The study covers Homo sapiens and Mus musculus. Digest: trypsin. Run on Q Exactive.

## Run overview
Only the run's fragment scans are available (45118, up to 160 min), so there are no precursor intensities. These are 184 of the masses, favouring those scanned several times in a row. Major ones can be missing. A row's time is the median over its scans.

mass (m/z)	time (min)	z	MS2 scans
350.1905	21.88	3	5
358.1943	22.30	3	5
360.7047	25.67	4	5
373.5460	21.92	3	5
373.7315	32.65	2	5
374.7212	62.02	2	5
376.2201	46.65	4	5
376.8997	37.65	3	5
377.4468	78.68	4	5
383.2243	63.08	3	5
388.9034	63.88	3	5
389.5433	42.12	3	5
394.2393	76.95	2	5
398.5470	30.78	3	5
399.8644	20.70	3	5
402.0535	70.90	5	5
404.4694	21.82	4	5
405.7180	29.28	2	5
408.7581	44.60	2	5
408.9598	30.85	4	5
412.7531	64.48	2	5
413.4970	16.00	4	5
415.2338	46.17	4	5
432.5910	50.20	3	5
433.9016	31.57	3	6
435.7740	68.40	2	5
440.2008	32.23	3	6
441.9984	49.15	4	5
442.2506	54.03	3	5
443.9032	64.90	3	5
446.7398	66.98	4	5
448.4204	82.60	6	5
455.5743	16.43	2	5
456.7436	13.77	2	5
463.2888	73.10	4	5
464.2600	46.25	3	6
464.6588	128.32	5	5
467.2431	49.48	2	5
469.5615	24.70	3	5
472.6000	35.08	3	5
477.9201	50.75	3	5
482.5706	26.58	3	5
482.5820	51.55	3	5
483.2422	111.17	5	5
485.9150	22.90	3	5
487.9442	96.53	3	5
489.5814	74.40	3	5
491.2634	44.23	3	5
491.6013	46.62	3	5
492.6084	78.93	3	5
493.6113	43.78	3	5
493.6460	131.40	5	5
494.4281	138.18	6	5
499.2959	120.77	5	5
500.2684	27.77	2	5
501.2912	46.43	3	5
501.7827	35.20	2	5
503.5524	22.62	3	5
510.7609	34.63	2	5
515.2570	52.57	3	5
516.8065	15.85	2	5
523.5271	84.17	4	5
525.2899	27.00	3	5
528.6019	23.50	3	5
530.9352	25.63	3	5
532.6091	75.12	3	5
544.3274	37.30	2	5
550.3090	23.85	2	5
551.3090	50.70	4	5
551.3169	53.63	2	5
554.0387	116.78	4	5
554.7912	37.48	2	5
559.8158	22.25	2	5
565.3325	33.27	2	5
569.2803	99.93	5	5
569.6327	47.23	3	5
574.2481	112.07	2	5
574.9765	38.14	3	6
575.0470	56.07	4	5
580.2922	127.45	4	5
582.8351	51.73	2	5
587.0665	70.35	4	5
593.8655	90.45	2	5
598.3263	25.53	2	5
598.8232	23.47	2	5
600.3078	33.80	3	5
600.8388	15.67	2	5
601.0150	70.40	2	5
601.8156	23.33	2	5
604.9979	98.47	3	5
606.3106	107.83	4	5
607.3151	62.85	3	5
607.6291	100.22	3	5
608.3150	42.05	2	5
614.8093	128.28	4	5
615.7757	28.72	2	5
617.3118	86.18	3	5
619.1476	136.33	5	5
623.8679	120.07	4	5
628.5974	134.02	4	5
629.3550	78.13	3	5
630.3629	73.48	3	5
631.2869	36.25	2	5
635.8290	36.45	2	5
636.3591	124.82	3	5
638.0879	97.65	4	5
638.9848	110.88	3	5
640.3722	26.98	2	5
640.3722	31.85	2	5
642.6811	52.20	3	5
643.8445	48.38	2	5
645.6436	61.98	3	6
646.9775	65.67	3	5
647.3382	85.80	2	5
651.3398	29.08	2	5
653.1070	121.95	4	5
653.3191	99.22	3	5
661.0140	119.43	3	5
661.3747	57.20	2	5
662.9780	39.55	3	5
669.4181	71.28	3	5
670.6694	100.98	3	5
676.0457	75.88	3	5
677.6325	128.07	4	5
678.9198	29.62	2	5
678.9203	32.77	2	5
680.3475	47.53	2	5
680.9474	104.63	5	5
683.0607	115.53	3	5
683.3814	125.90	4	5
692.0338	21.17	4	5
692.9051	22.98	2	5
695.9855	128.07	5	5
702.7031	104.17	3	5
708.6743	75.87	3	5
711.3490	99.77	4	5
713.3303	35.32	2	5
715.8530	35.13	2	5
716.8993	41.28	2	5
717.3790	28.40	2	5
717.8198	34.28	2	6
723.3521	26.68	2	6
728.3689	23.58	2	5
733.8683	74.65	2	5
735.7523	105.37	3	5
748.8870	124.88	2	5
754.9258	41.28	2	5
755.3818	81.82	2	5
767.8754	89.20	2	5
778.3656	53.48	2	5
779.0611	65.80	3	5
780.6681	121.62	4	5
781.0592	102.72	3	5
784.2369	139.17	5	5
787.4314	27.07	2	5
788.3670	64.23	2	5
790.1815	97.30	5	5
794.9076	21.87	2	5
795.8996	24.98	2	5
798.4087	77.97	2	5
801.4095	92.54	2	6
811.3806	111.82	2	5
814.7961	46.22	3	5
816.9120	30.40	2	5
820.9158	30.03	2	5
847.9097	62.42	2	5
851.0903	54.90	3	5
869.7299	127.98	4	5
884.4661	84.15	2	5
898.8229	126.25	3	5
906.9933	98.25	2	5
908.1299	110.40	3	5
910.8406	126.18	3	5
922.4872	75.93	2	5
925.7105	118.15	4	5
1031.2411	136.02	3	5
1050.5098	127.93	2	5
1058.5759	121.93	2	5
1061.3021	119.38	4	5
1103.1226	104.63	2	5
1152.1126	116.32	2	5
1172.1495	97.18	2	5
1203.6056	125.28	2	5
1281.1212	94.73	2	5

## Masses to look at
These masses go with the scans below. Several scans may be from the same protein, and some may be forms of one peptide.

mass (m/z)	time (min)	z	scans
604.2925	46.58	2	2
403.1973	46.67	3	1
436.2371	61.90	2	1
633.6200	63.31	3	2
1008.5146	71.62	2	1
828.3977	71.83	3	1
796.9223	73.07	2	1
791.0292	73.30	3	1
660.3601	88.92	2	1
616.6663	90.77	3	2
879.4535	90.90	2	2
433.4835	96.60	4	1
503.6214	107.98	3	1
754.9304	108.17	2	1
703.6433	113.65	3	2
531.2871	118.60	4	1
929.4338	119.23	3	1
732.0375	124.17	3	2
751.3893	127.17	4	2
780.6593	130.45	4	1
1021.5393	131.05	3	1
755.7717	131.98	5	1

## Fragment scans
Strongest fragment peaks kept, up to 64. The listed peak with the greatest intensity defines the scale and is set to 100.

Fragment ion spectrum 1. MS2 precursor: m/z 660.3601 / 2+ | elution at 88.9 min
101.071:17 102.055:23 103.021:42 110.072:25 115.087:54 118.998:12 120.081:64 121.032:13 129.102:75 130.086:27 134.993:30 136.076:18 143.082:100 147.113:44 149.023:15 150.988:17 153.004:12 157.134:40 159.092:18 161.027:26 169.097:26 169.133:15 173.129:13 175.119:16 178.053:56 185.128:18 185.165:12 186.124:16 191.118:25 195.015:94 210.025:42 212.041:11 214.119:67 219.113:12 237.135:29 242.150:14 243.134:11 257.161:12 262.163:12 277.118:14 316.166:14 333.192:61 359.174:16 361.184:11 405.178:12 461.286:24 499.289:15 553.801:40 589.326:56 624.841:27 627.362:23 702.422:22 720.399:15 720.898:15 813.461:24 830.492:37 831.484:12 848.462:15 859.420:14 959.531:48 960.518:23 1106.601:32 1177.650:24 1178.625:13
Matched peaks: 101.071 is imm Q, 102.055 is imm E, 115.087 is a2, 120.081 is imm F, 129.102 is y1-H2O, 130.086 is y1-NH3, 143.082 is b2, 147.113 is y1, 159.092 is imm W, 186.124 is a3, 191.118 is int(AF-CO), 214.119 is b3, 219.113 is int(AF), 242.150 is int(QL), 257.161 is int(QK), 277.118 is int(FE), 316.166 is y2-NH3, 333.192 is y2, 361.184 is b4, 405.178 is int(FEQ), 461.286 is y3, 553.801 is y8++, 589.326 is y9++, 624.841 is y10++, 702.422 is y5, 813.461 is y6-NH3, 830.492 is y6, 859.420 is b8, 959.531 is y7, 1106.601 is y8, 1177.650 is y9
Sequence: AAAFEQLQKWK
Posterior probability: 99%

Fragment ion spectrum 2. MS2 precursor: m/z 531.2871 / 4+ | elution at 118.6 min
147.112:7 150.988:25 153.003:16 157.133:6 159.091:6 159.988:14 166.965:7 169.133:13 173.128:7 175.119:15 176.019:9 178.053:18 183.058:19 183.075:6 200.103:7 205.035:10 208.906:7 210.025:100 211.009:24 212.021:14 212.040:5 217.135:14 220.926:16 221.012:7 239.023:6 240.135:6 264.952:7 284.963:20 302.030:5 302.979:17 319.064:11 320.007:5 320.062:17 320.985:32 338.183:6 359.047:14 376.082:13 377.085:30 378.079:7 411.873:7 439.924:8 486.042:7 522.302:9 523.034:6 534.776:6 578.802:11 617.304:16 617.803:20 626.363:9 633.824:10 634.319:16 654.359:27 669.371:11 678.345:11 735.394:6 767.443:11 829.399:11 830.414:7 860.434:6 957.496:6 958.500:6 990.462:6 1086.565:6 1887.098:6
Matched peaks: 175.119 is y1, 240.135 is b4-NH3++, 338.183 is y2, 522.302 is y4, 534.776 is y8-NH3++, 578.802 is y9++, 626.363 is a6, 634.319 is y10-NH3++, 654.359 is b6, 669.371 is y5, 678.345 is y11++, 767.443 is b7, 829.399 is y6, 957.496 is y7, 958.500 is y7 iso1
Sequence: LRPESALAQAQKC(cam)FALYR
Posterior probability: 99%

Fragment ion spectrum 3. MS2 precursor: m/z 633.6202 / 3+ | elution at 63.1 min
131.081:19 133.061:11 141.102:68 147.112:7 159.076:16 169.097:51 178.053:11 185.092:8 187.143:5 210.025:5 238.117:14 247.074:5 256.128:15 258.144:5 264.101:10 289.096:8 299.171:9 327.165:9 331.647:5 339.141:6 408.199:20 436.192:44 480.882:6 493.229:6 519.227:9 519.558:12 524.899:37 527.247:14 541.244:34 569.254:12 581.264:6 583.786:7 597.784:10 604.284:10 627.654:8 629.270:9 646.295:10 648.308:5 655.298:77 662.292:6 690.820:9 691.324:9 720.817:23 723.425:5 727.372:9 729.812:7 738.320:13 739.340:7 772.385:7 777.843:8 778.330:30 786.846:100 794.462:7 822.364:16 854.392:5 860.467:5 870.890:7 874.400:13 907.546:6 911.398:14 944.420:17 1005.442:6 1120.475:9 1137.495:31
Matched peaks: 131.081 is a2, 133.061 is y1, 159.076 is b2, 238.117 is b3-H2O, 247.074 is y2-NH3, 256.128 is b3, 264.101 is y2, 299.171 is a4, 327.165 is b4, 339.141 is int(GSGH), 436.192 is int(PGSGH), 569.254 is y11++, 629.270 is y5, 729.812 is y15-NH3++, 738.320 is y15++, 777.843 is y16-H2O++, 778.330 is y16-NH3++, 786.846 is y16++, 822.364 is y17++, 870.890 is y18++, 911.398 is y9, 1120.475 is y11-NH3, 1137.495 is y11
Sequence: ASPAPGSGHPEGPGAHLDMN
Posterior probability: 99%

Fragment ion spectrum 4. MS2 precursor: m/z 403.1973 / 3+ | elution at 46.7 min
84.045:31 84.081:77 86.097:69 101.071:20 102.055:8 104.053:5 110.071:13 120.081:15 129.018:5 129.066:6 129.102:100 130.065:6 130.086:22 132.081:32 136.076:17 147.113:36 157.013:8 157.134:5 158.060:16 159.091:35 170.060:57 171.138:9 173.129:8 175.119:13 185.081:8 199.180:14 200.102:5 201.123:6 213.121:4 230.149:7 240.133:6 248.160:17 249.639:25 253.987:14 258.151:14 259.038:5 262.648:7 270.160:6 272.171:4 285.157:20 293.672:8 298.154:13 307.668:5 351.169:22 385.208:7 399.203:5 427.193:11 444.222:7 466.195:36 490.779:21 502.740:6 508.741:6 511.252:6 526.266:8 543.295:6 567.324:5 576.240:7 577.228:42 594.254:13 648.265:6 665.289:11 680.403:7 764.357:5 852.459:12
Matched peaks: 84.045 is imm E-H2O, 84.081 is imm K-NH3, 101.071 is imm Q, 102.055 is imm E, 129.102 is y1-H2O, 130.086 is y1-NH3, 147.113 is y1, 159.091 is imm W, 230.149 is y2-H2O, 248.160 is y2, 298.154 is b2-NH3, 307.668 is b5++, 351.169 is y3, 427.193 is b3-NH3, 444.222 is b3, 466.195 is y4, 502.740 is y9-NH3++, 511.252 is y9++, 526.266 is b4-NH3, 543.295 is b4, 576.240 is y5-H2O, 577.228 is y5-NH3, 594.254 is y5, 648.265 is y6-NH3, 665.289 is y6, 764.357 is y7
Sequence: WKEVAQDCTK
Posterior probability: 99%

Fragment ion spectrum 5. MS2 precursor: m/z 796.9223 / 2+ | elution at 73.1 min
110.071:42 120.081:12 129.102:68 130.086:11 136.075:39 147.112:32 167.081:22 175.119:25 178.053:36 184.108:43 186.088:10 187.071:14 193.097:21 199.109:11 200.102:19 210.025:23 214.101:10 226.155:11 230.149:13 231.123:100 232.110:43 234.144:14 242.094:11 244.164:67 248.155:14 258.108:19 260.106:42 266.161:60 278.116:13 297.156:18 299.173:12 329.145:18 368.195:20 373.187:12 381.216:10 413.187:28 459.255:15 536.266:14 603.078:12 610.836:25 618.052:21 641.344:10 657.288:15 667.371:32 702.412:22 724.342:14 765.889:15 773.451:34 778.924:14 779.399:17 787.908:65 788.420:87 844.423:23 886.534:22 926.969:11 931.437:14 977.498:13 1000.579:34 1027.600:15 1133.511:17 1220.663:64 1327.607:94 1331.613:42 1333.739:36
Matched peaks: 129.102 is y1-H2O, 130.086 is y1-NH3, 136.075 is imm Y, 147.112 is y1, 199.109 is int(TP), 226.155 is y2-H2O, 230.149 is int(TK), 232.110 is a2, 242.094 is b2-H2O, 244.164 is y2, 260.106 is b2, 373.187 is b3, 413.187 is b4-NH3, 459.255 is int(TKQT), 610.836 is y11++, 667.371 is y12++, 702.412 is y6, 773.451 is y7, 788.420 is precursor-NH3++, 886.534 is y8, 1000.579 is y9, 1220.663 is y11, 1333.739 is y12
Sequence: QMIGYNLATKQTPK
Posterior probability: 90%

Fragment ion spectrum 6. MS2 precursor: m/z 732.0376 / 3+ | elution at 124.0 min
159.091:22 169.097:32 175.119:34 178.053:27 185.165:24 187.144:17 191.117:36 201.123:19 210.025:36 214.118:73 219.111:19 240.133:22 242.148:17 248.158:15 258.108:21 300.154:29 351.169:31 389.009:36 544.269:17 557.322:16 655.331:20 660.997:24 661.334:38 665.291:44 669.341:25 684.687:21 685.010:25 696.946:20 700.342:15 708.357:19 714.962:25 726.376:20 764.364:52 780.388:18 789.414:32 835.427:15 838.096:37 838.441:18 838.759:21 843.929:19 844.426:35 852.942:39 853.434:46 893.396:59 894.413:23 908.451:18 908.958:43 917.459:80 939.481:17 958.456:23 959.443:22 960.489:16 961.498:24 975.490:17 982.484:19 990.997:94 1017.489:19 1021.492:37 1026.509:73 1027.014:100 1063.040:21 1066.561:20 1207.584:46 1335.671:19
Compared with scan 1, this peptide measures about 874.39 Da heavier. Shared peaks include that scan's b3. Moved by the same mass, divided by the ion's charge: scan 1's y1 to 1021.492 (y9 here), y2 to 1207.584 (y10 here), y3 to 1335.671 (y11 here), y8++ to 990.997 (y16++ here), y9++ to 1026.509 (y17++ here).
Matched peaks: 159.091 is imm W, 191.117 is int(AF-CO), 214.118 is b3, 219.111 is int(AF), 242.148 is int(QL), 248.158 is y2, 258.108 is int(EQ), 300.154 is int(EVA), 351.169 is y3, 660.997 is y16+++, 661.334 is y16+++ iso1, 665.291 is y6, 708.357 is y18+++, 764.364 is y7, 780.388 is y13-NH3++, 843.929 is y14-H2O++, 844.426 is y14-NH3++, 852.942 is y14++, 893.396 is y8, 908.451 is y15-H2O++, 908.958 is y15-NH3++, 917.459 is y15++, 982.484 is y16-NH3++, 990.997 is y16++, 1021.492 is y9, 1026.509 is y17++, 1027.014 is y17++ iso1, 1207.584 is y10, 1335.671 is y11
Sequence: AAAFEQLQKWKEVAQDCTK
Posterior probability: 99%

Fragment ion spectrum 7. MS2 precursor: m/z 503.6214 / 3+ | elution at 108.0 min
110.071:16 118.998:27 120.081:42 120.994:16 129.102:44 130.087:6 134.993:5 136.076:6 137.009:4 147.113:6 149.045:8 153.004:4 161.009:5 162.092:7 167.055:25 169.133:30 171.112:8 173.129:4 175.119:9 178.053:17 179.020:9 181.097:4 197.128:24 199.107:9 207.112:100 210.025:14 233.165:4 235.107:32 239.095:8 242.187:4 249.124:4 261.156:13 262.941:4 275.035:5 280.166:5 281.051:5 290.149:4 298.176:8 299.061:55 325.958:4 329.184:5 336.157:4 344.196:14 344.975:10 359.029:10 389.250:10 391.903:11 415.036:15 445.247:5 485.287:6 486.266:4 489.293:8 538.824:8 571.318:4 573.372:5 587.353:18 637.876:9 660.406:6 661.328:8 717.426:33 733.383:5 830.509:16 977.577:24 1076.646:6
Matched peaks: 120.081 is imm F, 129.102 is y1-H2O, 130.087 is y1-NH3, 147.113 is y1, 169.133 is int(PV-CO), 171.112 is int(LG), 181.097 is int(TP-H2O), 197.128 is int(PV), 199.107 is int(TP), 207.112 is a2, 235.107 is b2, 242.187 is int(LK), 249.124 is int(FT), 261.156 is y2, 280.166 is int(TPV-H2O), 298.176 is int(TPV), 329.184 is int(LGSA), 336.157 is b3, 344.196 is int(PVF), 389.250 is y3, 391.903 is y11+++, 445.247 is int(FTPV), 489.293 is y9++, 538.824 is y10++, 573.372 is y5, 587.353 is y11++, 637.876 is y12++, 660.406 is y6, 661.328 is b6-H2O, 717.426 is y7, 830.509 is y8, 977.577 is y9, 1076.646 is y10
Sequence: SFTPVFLGSALKNK
Posterior probability: 99%

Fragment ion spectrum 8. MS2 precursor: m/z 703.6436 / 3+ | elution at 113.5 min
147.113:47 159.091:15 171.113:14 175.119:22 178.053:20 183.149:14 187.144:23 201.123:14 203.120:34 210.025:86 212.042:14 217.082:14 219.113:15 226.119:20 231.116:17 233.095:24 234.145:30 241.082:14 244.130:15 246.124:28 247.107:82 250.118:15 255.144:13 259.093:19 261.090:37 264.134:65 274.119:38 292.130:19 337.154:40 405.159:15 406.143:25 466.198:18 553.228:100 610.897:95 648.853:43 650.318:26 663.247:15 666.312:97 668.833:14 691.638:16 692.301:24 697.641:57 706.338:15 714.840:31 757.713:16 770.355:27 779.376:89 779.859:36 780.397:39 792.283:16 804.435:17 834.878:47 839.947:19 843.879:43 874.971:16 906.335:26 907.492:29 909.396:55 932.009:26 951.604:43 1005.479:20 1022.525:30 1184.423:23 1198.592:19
Matched peaks: 147.113 is y1, 201.123 is int(IS), 217.082 is int(SE), 233.095 is int(ME-CO), 234.145 is y2, 241.082 is int(EE-H2O), 244.130 is int(DK), 259.093 is int(EE), 261.090 is int(ME), 264.134 is a2, 274.119 is b2-H2O, 292.130 is b2, 337.154 is y3, 405.159 is b3-H2O, 406.143 is b3-NH3, 466.198 is y4, 553.228 is y5, 650.318 is y11++, 663.247 is b5-H2O, 666.312 is y6, 697.641 is precursor-H2O+++, 714.840 is y12++, 770.355 is y13-H2O++, 792.283 is b6-H2O, 834.878 is y14-H2O++, 843.879 is y14++, 906.335 is b7-H2O, 907.492 is y8, 909.396 is y15++, 1022.525 is y9, 1184.423 is b9-H2O
Sequence: QYMEEENYDKIISECSK
Posterior probability: 99%

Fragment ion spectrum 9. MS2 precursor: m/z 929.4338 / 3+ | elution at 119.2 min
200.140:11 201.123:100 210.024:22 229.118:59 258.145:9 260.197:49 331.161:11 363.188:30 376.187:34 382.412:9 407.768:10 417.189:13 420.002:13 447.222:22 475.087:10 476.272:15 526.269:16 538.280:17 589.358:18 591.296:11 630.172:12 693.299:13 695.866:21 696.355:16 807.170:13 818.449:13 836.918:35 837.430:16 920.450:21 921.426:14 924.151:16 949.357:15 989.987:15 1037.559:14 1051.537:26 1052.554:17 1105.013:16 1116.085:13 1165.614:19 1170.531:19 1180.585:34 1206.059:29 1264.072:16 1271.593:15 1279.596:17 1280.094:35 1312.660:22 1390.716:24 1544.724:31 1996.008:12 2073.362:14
Matched peaks: 200.140 is int(AK), 201.123 is a2, 229.118 is b2, 260.197 is y2, 331.161 is int(DKS), 376.187 is b3, 447.222 is b4, 526.269 is y9++, 538.280 is y4, 693.299 is b6, 695.866 is y12++, 989.987 is y17++, 1051.537 is y9, 1105.013 is y19++, 1170.531 is y20++, 1180.585 is y10, 1206.059 is y21++, 1279.596 is y22++, 1280.094 is y22++ iso1, 1390.716 is y12
Sequence: DIFAMDDKSEN(deam)EPIENEAAKYDLK
Posterior probability: 85%

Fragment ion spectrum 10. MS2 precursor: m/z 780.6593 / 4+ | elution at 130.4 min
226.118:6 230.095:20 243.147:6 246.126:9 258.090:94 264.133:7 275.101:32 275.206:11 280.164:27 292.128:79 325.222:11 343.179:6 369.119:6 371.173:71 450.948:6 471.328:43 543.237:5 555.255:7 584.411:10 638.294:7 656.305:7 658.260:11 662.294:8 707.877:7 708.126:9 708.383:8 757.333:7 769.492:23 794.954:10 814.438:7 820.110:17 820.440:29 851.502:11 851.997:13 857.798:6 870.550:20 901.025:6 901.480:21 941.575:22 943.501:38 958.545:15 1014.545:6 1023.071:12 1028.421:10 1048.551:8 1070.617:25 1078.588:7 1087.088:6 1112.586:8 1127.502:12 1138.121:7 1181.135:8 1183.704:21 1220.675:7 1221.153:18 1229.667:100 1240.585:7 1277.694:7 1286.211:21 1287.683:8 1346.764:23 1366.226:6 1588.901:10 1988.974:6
Matched peaks: 226.118 is int(QP), 230.095 is int(PC(cam)-CO), 243.147 is int(NK), 258.090 is int(PC(cam)), 264.133 is a2, 275.101 is b2-NH3, 275.206 is y2, 292.128 is b2, 325.222 is int(PVK), 371.173 is b3-H2O, 471.328 is y4, 543.237 is int(PSTQE), 555.255 is int(PC(cam)LPS), 584.411 is y5, 656.305 is int(PC(cam)LPST), 662.294 is b5, 707.877 is y25++++, 708.126 is y25++++ iso1, 708.383 is y25++++ iso2, 769.492 is y7, 794.954 is y14++, 820.110 is y22+++, 820.440 is y22+++ iso1, 851.502 is y15++, 851.997 is y15++ iso1, 857.798 is y23+++, 870.550 is y8, 901.025 is y16++, 941.575 is y9, 943.501 is y25+++, 958.545 is y17++, 1014.545 is y18-NH3++, 1023.071 is y18++, 1070.617 is y10, 1078.588 is y19-NH3++, 1087.088 is y19++, 1181.135 is y21++, 1183.704 is y11, 1221.153 is y22-NH3++, 1229.667 is y22++, 1277.694 is y23-NH3++, 1286.211 is y23++, 1346.764 is y12, 1366.226 is y24++, 1588.901 is y14
Sequence: YQPC(cam)LPSTQEDVINKYLEATGQLPVKK
Posterior probability: 99%

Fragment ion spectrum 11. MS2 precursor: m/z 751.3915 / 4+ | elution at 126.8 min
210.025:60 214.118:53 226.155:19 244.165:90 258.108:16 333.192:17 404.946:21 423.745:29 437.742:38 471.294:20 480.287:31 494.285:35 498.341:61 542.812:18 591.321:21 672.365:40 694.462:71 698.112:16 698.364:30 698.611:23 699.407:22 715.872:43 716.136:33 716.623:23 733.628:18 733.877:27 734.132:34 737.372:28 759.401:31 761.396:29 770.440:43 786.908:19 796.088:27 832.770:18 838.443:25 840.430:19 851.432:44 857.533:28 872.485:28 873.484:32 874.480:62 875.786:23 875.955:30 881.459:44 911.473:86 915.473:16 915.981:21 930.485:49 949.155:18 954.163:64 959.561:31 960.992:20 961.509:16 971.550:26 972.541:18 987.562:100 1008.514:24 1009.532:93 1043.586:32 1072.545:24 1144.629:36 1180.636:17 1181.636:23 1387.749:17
Matched peaks: 214.118 is b3, 226.155 is y2-H2O, 244.165 is y2, 471.294 is y4, 698.112 is y23++++, 698.364 is y23++++ iso1, 698.611 is y23++++ iso2, 699.407 is y6, 715.872 is b12++, 733.628 is y25++++, 733.877 is y25++++ iso1, 734.132 is y25++++ iso2, 737.372 is y13++, 770.440 is y7, 786.908 is y14++, 838.443 is y21+++, 851.432 is y15++, 881.459 is y22+++, 915.473 is y16++, 915.981 is y16++ iso1, 930.485 is y23+++, 954.163 is y24+++, 1008.514 is y17++
Sequence: AAAFEQLQKWKEVAQDC(cam)TKAVELNPK
Posterior probability: 99%
Likely also present: LLSRPQDALEGVVLSPSLEAR, charge 3, m/z 750.75; its peaks: 672.365 is y6, 759.401 is y7, 872.485 is y8, 971.550 is y9, 1180.636 is b11

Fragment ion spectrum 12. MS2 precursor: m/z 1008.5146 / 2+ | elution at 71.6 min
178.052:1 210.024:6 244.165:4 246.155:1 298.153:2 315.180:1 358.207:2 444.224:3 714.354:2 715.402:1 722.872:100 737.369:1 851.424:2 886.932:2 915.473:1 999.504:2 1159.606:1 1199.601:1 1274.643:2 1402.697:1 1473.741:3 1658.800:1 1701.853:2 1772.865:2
Against scan 4, the neutral mass is about 808.44 Da heavier. Shared peaks include scan 4's b3. Moved by the same mass, divided by the ion's charge: scan 4's y3 to 1159.606 (y10 here), y4 to 1274.643 (y11 here), y5 to 1402.697 (y12 here), y6 to 1473.741 (y13 here), y9++ to 915.473 (y16++ here).
Matched peaks: 244.165 is y2, 298.153 is b2-NH3, 315.180 is b2, 358.207 is y3, 444.224 is b3, 737.369 is y13++, 851.424 is y15++, 886.932 is b15++, 915.473 is y16++, 999.504 is precursor-H2O++, 1159.606 is y10, 1274.643 is y11, 1402.697 is y12, 1473.741 is y13, 1658.800 is b14, 1701.853 is y15, 1772.865 is b15
Sequence: WKEVAQDC(cam)TKAVELNPK
Posterior probability: 99%

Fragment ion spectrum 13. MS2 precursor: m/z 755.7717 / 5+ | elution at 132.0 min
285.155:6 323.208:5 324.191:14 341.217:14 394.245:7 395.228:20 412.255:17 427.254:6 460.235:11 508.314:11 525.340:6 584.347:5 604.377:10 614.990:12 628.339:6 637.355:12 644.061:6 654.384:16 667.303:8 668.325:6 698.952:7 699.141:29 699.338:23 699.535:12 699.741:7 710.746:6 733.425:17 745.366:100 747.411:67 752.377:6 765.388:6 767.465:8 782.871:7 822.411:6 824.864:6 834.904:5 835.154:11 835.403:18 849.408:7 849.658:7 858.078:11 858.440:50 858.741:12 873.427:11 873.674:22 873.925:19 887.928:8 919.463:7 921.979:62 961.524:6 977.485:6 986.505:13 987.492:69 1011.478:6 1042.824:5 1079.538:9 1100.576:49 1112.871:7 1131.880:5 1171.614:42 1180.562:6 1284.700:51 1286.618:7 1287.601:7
Matched peaks: 285.155 is b4, 604.377 is y5, 614.990 is y15+++, 699.338 is b15-H2O++, 733.425 is y6, 858.078 is y21+++, 921.979 is y15++, 961.524 is y8, 977.485 is y16-H2O++, 986.505 is y16++, 1042.824 is y26+++, 1079.538 is y17++, 1112.871 is y28+++, 1131.880 is y29+++, 1180.562 is y19++, 1286.618 is y21++
Sequence: GVAGPGPIGREPDPDSDWEPEERELQEVESTLKR
Posterior probability: 90%

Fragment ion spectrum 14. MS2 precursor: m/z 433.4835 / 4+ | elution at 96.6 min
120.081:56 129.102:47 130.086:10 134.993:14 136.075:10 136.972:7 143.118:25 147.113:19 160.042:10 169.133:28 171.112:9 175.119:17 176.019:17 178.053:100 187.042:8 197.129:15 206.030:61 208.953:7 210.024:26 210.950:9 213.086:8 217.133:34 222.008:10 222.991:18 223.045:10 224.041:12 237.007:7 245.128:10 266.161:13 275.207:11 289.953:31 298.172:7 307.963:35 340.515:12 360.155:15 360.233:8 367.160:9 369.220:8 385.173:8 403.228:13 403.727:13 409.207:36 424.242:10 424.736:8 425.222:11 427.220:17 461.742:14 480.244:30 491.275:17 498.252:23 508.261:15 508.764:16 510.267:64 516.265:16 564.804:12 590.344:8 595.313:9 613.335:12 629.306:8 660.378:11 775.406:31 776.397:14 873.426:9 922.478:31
Matched peaks: 120.081 is imm F, 129.102 is y1-H2O, 130.086 is y1-NH3, 147.113 is y1, 213.086 is b2-H2O, 275.207 is y2, 340.515 is y8+++, 360.155 is int(PFD), 427.220 is b4-H2O, 461.742 is y7++, 498.252 is b5-H2O, 510.267 is y8++, 516.265 is b5, 595.313 is b6-H2O, 660.378 is y5, 775.406 is y6, 922.478 is y7
Sequence: ETITAPVPFDFTHKK
Posterior probability: 99%

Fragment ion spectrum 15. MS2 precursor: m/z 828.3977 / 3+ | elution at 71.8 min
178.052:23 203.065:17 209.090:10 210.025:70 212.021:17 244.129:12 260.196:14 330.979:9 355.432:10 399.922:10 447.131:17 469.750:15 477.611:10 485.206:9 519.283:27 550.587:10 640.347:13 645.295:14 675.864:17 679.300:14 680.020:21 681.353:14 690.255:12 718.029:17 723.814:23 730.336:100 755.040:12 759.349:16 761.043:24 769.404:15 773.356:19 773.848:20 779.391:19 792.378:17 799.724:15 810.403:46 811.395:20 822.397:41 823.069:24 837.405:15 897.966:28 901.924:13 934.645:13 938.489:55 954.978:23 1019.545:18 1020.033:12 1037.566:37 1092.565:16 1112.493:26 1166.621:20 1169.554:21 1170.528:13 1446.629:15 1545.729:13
Matched peaks: 203.065 is b2, 244.129 is int(DK), 260.196 is y2, 447.131 is b4, 469.750 is y8++, 519.283 is y9++, 640.347 is y11++, 675.864 is y12++, 681.353 is y6, 690.255 is b6, 718.029 is y19+++, 723.814 is b13++, 761.043 is y20+++, 773.356 is b14++, 792.378 is y7-H2O, 810.403 is y7, 822.397 is precursor-H2O+++, 837.405 is b15++, 901.924 is b16++, 938.489 is y8, 954.978 is y17++, 1019.545 is y9-H2O, 1037.566 is y9, 1112.493 is b20++, 1166.621 is y10, 1446.629 is b13
Sequence: SDEDKDKEGEALEVKENSGYLK
Posterior probability: 99%

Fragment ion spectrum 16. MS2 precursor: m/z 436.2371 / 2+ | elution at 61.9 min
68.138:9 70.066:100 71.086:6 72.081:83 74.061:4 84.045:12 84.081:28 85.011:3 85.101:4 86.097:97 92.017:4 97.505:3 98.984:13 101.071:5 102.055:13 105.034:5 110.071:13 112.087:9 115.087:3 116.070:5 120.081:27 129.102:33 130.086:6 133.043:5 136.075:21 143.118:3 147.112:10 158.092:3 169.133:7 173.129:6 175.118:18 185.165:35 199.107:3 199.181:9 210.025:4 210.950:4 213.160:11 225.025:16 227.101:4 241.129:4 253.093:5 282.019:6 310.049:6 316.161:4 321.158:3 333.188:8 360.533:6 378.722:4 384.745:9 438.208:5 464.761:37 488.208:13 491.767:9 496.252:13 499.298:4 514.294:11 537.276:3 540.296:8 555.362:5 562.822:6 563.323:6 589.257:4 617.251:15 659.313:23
Matched peaks: 72.081 is imm V, 74.061 is imm T, 86.097 is imm L/I, 112.087 is imm R-NH3, 136.075 is imm Y, 158.092 is y1-NH3, 175.118 is y1, 185.165 is a2, 213.160 is b2, 316.161 is y3-NH3, 321.158 is y5-H2O++, 333.188 is y3, 496.252 is y4, 659.313 is y5
Sequence: VLYYTGR
Posterior probability: 95%

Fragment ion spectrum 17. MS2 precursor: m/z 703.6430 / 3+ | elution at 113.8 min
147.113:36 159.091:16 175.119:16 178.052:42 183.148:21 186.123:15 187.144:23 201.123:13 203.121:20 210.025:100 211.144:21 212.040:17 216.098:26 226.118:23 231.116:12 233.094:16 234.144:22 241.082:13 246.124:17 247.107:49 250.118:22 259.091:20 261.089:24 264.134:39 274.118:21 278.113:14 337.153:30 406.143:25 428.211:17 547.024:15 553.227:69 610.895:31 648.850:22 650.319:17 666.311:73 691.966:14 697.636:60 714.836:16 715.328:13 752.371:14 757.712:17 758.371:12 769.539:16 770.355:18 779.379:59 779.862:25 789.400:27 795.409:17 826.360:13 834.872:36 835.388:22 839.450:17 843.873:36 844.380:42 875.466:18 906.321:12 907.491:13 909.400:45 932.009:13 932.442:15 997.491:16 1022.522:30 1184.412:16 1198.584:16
The same precursor as scan 8 and at about the same time. Recurring here: that scan's y5, y6, y8, y9, y11++, y12++, y14++ and y15++.
Matched peaks: 147.113 is y1, 234.144 is y2, 264.134 is a2, 274.118 is b2-H2O, 337.153 is y3, 406.143 is b3-NH3, 553.227 is y5, 650.319 is y11++, 666.311 is y6, 697.636 is precursor-H2O+++, 714.836 is y12++, 770.355 is y13-H2O++, 834.872 is y14-H2O++, 843.873 is y14++, 844.380 is y14++ iso1, 906.321 is b7-H2O, 907.491 is y8, 909.400 is y15++, 1022.522 is y9, 1184.412 is b9-H2O
Sequence: QYMEEENYDKIISECSK
Posterior probability: 99%

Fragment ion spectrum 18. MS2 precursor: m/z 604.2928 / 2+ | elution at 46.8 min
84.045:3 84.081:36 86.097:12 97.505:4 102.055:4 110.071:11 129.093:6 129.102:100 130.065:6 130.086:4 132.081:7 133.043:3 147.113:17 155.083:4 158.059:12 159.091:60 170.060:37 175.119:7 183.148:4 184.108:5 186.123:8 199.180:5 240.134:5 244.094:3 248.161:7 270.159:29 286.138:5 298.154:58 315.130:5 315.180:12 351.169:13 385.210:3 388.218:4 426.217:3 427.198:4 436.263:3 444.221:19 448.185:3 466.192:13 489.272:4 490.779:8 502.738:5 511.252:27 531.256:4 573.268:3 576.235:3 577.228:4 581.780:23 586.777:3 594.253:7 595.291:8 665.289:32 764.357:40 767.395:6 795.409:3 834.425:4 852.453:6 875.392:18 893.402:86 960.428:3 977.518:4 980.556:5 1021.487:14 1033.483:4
Same neutral mass as scan 4, at another charge and at about the same time. Recurring here: scan 4's y1, y2, y3, y4, y5, y6, y7 and y9++.
Matched peaks: 84.045 is imm E-H2O, 84.081 is imm K-NH3, 102.055 is imm E, 129.102 is y1-H2O, 130.086 is y1-NH3, 147.113 is y1, 159.091 is imm W, 244.094 is int(QD), 248.161 is y2, 298.154 is b2-NH3, 315.130 is int(AQD), 315.180 is b2, 351.169 is y3, 426.217 is b3-H2O, 427.198 is b3-NH3, 444.221 is b3, 448.185 is y4-H2O, 466.192 is y4, 502.738 is y9-NH3++, 511.252 is y9++, 576.235 is y5-H2O, 577.228 is y5-NH3, 594.253 is y5, 595.291 is precursor-H2O++, 665.289 is y6, 764.357 is y7, 875.392 is y8-H2O, 893.402 is y8, 960.428 is b8, 1021.487 is y9
Sequence: WKEVAQDCTK
Posterior probability: 99%

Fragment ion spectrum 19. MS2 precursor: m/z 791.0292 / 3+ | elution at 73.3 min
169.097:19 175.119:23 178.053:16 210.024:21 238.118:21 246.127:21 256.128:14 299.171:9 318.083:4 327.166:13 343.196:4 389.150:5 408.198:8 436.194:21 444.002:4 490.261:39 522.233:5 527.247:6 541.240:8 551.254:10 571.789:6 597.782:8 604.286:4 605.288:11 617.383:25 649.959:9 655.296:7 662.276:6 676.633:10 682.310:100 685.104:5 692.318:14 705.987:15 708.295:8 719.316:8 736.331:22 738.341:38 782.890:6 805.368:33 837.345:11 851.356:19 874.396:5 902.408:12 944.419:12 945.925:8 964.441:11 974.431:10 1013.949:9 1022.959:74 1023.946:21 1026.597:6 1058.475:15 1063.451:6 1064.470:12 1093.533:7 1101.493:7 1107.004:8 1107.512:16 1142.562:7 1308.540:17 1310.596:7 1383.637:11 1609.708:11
Against scan 3, this peptide measures about 472.23 Da heavier. Recurring here: scan 3's b3 and b4. Shifted by that mass: scan 3's y1 to 605.288 (y5 here), y2 to 736.331 (y6 here), y5 to 1101.493 (y9 here), y9 to 1383.637 (y13 here), y11 to 1609.708 (y15 here).
Matched peaks: 169.097 is int(PA), 175.119 is y1, 238.118 is b3-H2O, 256.128 is b3, 299.171 is a4, 327.166 is b4, 436.194 is int(PGSGH), 490.261 is y4, 551.254 is y9++, 605.288 is y5, 655.296 is y12-NH3++, 692.318 is y13++, 705.987 is y21+++, 736.331 is y6, 738.341 is y22+++, 805.368 is y15++, 851.356 is y7, 902.408 is y17++, 945.925 is y18++, 964.441 is y8, 974.431 is y19++, 1013.949 is y20-H2O++, 1022.959 is y20++, 1058.475 is y21++, 1101.493 is y9, 1107.004 is y22++, 1107.512 is y22++ iso1, 1383.637 is y13, 1609.708 is y15
Sequence: ASPAPGSGHPEGPGAHLDMN(deam)SLDR
Posterior probability: 99%

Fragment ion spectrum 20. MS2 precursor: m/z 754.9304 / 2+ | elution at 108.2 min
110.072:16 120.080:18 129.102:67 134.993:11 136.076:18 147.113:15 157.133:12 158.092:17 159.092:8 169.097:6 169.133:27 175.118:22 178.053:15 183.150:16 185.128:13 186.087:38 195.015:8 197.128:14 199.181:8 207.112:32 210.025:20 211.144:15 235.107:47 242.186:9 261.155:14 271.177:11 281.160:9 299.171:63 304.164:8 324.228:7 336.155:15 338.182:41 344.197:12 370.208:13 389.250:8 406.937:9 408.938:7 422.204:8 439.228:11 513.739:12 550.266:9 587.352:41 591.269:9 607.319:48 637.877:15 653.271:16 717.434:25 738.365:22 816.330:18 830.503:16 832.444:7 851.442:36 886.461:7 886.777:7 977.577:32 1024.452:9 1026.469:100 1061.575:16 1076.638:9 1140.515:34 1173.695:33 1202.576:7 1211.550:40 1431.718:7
Same neutral mass as scan 7, in a different charge state and at about the same time. The peaks in common include scan 7's y1, y2, y3, y8, y9, y10, y11++ and y12++.
Matched peaks: 120.080 is imm F, 129.102 is y1-H2O, 147.113 is y1, 207.112 is a2, 235.107 is b2, 261.155 is y2, 336.155 is b3, 344.197 is int(PVF), 389.250 is y3, 587.352 is y11++, 637.877 is y12++, 830.503 is y8, 977.577 is y9, 1076.638 is y10, 1173.695 is y11
Sequence: SFTPVFLGSALKNK
Posterior probability: 99%

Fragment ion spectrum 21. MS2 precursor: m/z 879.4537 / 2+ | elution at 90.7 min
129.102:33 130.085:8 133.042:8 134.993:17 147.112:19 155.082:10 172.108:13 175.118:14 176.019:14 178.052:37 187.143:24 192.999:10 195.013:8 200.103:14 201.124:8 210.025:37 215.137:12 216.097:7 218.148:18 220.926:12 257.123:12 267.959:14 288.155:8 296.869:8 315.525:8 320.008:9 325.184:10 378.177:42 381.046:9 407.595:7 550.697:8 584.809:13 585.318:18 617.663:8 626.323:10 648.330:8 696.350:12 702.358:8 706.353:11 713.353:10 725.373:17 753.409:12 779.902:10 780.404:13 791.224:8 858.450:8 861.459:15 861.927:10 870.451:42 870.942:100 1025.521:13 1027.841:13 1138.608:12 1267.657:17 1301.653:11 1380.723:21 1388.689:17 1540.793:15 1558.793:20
Matched peaks: 129.102 is y1-H2O, 130.085 is y1-NH3, 133.042 is imm C(cam), 147.112 is y1, 172.108 is a2, 200.103 is b2, 201.124 is y2-NH3, 216.097 is int(SQ), 218.148 is y2, 257.123 is b3, 378.177 is y3, 706.353 is y6, 779.902 is y13++, 780.404 is y13++ iso1, 870.451 is precursor-H2O++, 870.942 is precursor-NH3++, 1025.521 is y8, 1138.608 is y9, 1267.657 is b11, 1301.653 is y10, 1380.723 is b12, 1388.689 is y11, 1540.793 is y13-H2O, 1558.793 is y13
Sequence: QAGLSYIRYSQIC(cam)AK
Posterior probability: 99%

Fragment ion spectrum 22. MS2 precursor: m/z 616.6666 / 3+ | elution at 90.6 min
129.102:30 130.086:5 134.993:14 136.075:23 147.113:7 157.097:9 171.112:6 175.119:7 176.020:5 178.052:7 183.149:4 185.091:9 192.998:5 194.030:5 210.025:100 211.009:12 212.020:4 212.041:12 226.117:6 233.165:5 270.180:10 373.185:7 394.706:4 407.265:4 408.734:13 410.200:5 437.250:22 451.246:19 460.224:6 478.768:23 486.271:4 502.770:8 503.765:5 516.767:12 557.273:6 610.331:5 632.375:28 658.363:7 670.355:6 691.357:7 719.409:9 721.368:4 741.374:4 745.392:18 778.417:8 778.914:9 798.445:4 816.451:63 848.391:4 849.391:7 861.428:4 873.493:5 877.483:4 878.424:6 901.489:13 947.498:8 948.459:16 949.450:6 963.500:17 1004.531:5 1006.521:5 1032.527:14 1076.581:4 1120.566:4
Matched peaks: 129.102 is y1-H2O, 130.086 is y1-NH3, 136.075 is imm Y, 147.113 is y1, 373.185 is int(PQF), 394.706 is b6++, 407.265 is y3, 408.734 is y7++, 410.200 is int(PSPQ), 451.246 is b7++, 486.271 is int(PQFI), 516.767 is b8++, 557.273 is int(PSPQF), 632.375 is y5, 670.355 is int(PSPQFI), 691.357 is b5, 719.409 is y6, 721.368 is b12++, 778.914 is y13++, 798.445 is y7-H2O, 816.451 is y7, 873.493 is a7, 901.489 is b7, 947.498 is y8, 1004.531 is a8, 1032.527 is b8
Sequence: YKNREPLMPSPQFIK
Posterior probability: 99%
Likely also present: GVLFASGQNLAR, charge 2, m/z 616.84; its peaks: 157.097 is b2, 175.119 is y1, 270.180 is b3, 658.363 is y6, 745.392 is y7, 963.500 is y9, 1076.581 is y10

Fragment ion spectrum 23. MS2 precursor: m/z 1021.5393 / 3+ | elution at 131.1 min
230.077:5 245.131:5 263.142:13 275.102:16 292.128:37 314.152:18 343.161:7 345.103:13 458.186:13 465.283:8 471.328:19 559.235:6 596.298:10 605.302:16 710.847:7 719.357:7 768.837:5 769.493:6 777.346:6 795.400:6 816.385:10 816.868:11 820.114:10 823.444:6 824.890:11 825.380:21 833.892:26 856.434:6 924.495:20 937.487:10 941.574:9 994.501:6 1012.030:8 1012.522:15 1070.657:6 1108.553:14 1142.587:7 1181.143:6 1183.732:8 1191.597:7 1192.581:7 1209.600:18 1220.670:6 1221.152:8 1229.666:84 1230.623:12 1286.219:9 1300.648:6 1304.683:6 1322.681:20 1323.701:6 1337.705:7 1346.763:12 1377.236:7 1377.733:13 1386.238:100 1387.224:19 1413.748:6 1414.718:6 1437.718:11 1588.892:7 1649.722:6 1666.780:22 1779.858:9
Compared with scan 10, the neutral mass is about 57.01 Da lighter. The peaks in common include that scan's y4, y7, y9, y12, y14, y21++, y22++ and y23++. Moved by the same mass, divided by the ion's charge: that scan's y24++ to 1337.705, y25+++ to 924.495.
Matched peaks: 275.102 is b2-NH3, 292.128 is b2, 314.152 is int(PCL), 471.328 is y4, 769.493 is y7, 924.495 is y25+++, 941.574 is y9, 1181.143 is y21++, 1220.670 is y22-H2O++, 1221.152 is y22-NH3++, 1229.666 is y22++, 1286.219 is y23++, 1337.705 is y24++, 1346.763 is y12, 1377.236 is y25-H2O++, 1377.733 is y25-NH3++, 1386.238 is y25++, 1588.892 is y14
Sequence: YQPCLPSTQEDVINKYLEATGQLPVKK
Posterior probability: 90%

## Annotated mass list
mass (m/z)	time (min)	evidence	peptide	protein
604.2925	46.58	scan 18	WKEVAQDCTK	TOMM70
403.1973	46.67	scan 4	WKEVAQDCTK	TOMM70
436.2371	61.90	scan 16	VLYYTGR	GFM1
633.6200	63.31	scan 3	ASPAPGSGHPEGPGAHLDMN	TOMM70
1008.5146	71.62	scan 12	WKEVAQDC(cam)TKAVELNPK	TOMM70
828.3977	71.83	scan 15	SDEDKDKEGEALEVKENSGYLK	TOMM70
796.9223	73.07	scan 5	QMIGYNLATKQTPK	SUCLG2
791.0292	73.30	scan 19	ASPAPGSGHPEGPGAHLDMN(deam)SLDR	TOMM70
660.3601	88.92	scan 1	AAAFEQLQKWK	TOMM70
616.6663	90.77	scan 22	YKNREPLMPSPQFIK	TOMM70
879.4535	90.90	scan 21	QAGLSYIRYSQIC(cam)AK	ATP5F1E (or a close relative)
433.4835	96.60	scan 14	ETITAPVPFDFTHKK	GFM1
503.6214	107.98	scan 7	SFTPVFLGSALKNK	GFM1
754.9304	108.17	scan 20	SFTPVFLGSALKNK	GFM1
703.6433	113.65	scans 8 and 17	QYMEEENYDKIISECSK	TOMM70
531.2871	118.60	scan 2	LRPESALAQAQKC(cam)FALYR	TOMM70
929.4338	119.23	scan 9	DIFAMDDKSEN(deam)EPIENEAAKYDLK	SUCLG2
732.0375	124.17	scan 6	AAAFEQLQKWKEVAQDCTK	TOMM70
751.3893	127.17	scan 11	AAAFEQLQKWKEVAQDC(cam)TKAVELNPK	TOMM70
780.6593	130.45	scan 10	YQPC(cam)LPSTQEDVINKYLEATGQLPVKK	GFM1
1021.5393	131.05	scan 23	YQPCLPSTQEDVINKYLEATGQLPVKK	GFM1
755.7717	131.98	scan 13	GVAGPGPIGREPDPDSDWEPEERELQEVESTLKR	NGRN

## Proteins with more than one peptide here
- Scans 1, 2, 3, 4, 6, 8, 11, 12, 15, 17, 18, 19 and 22: 11 peptides of Mitochondrial import receptor subunit TOM70 (TOMM70, O94826). These scans cover residues 90-113, 160-185, 244-258, 279-300, 303-319 and 430-447 of its 608 residues.
- Scans 5 and 9: 2 peptides of Succinate--CoA ligase [GDP-forming] subunit beta, mitochondrial (SUCLG2, Q96I99). These scans cover residues 119-132 and 272-295 of its 432 residues.
- Scans 7, 10, 14, 16, 20 and 23: 4 peptides of Elongation factor G, mitochondrial (GFM1, Q96RP9). These scans cover residues 66-72, 291-304, 527-541 and 720-746 of its 751 residues.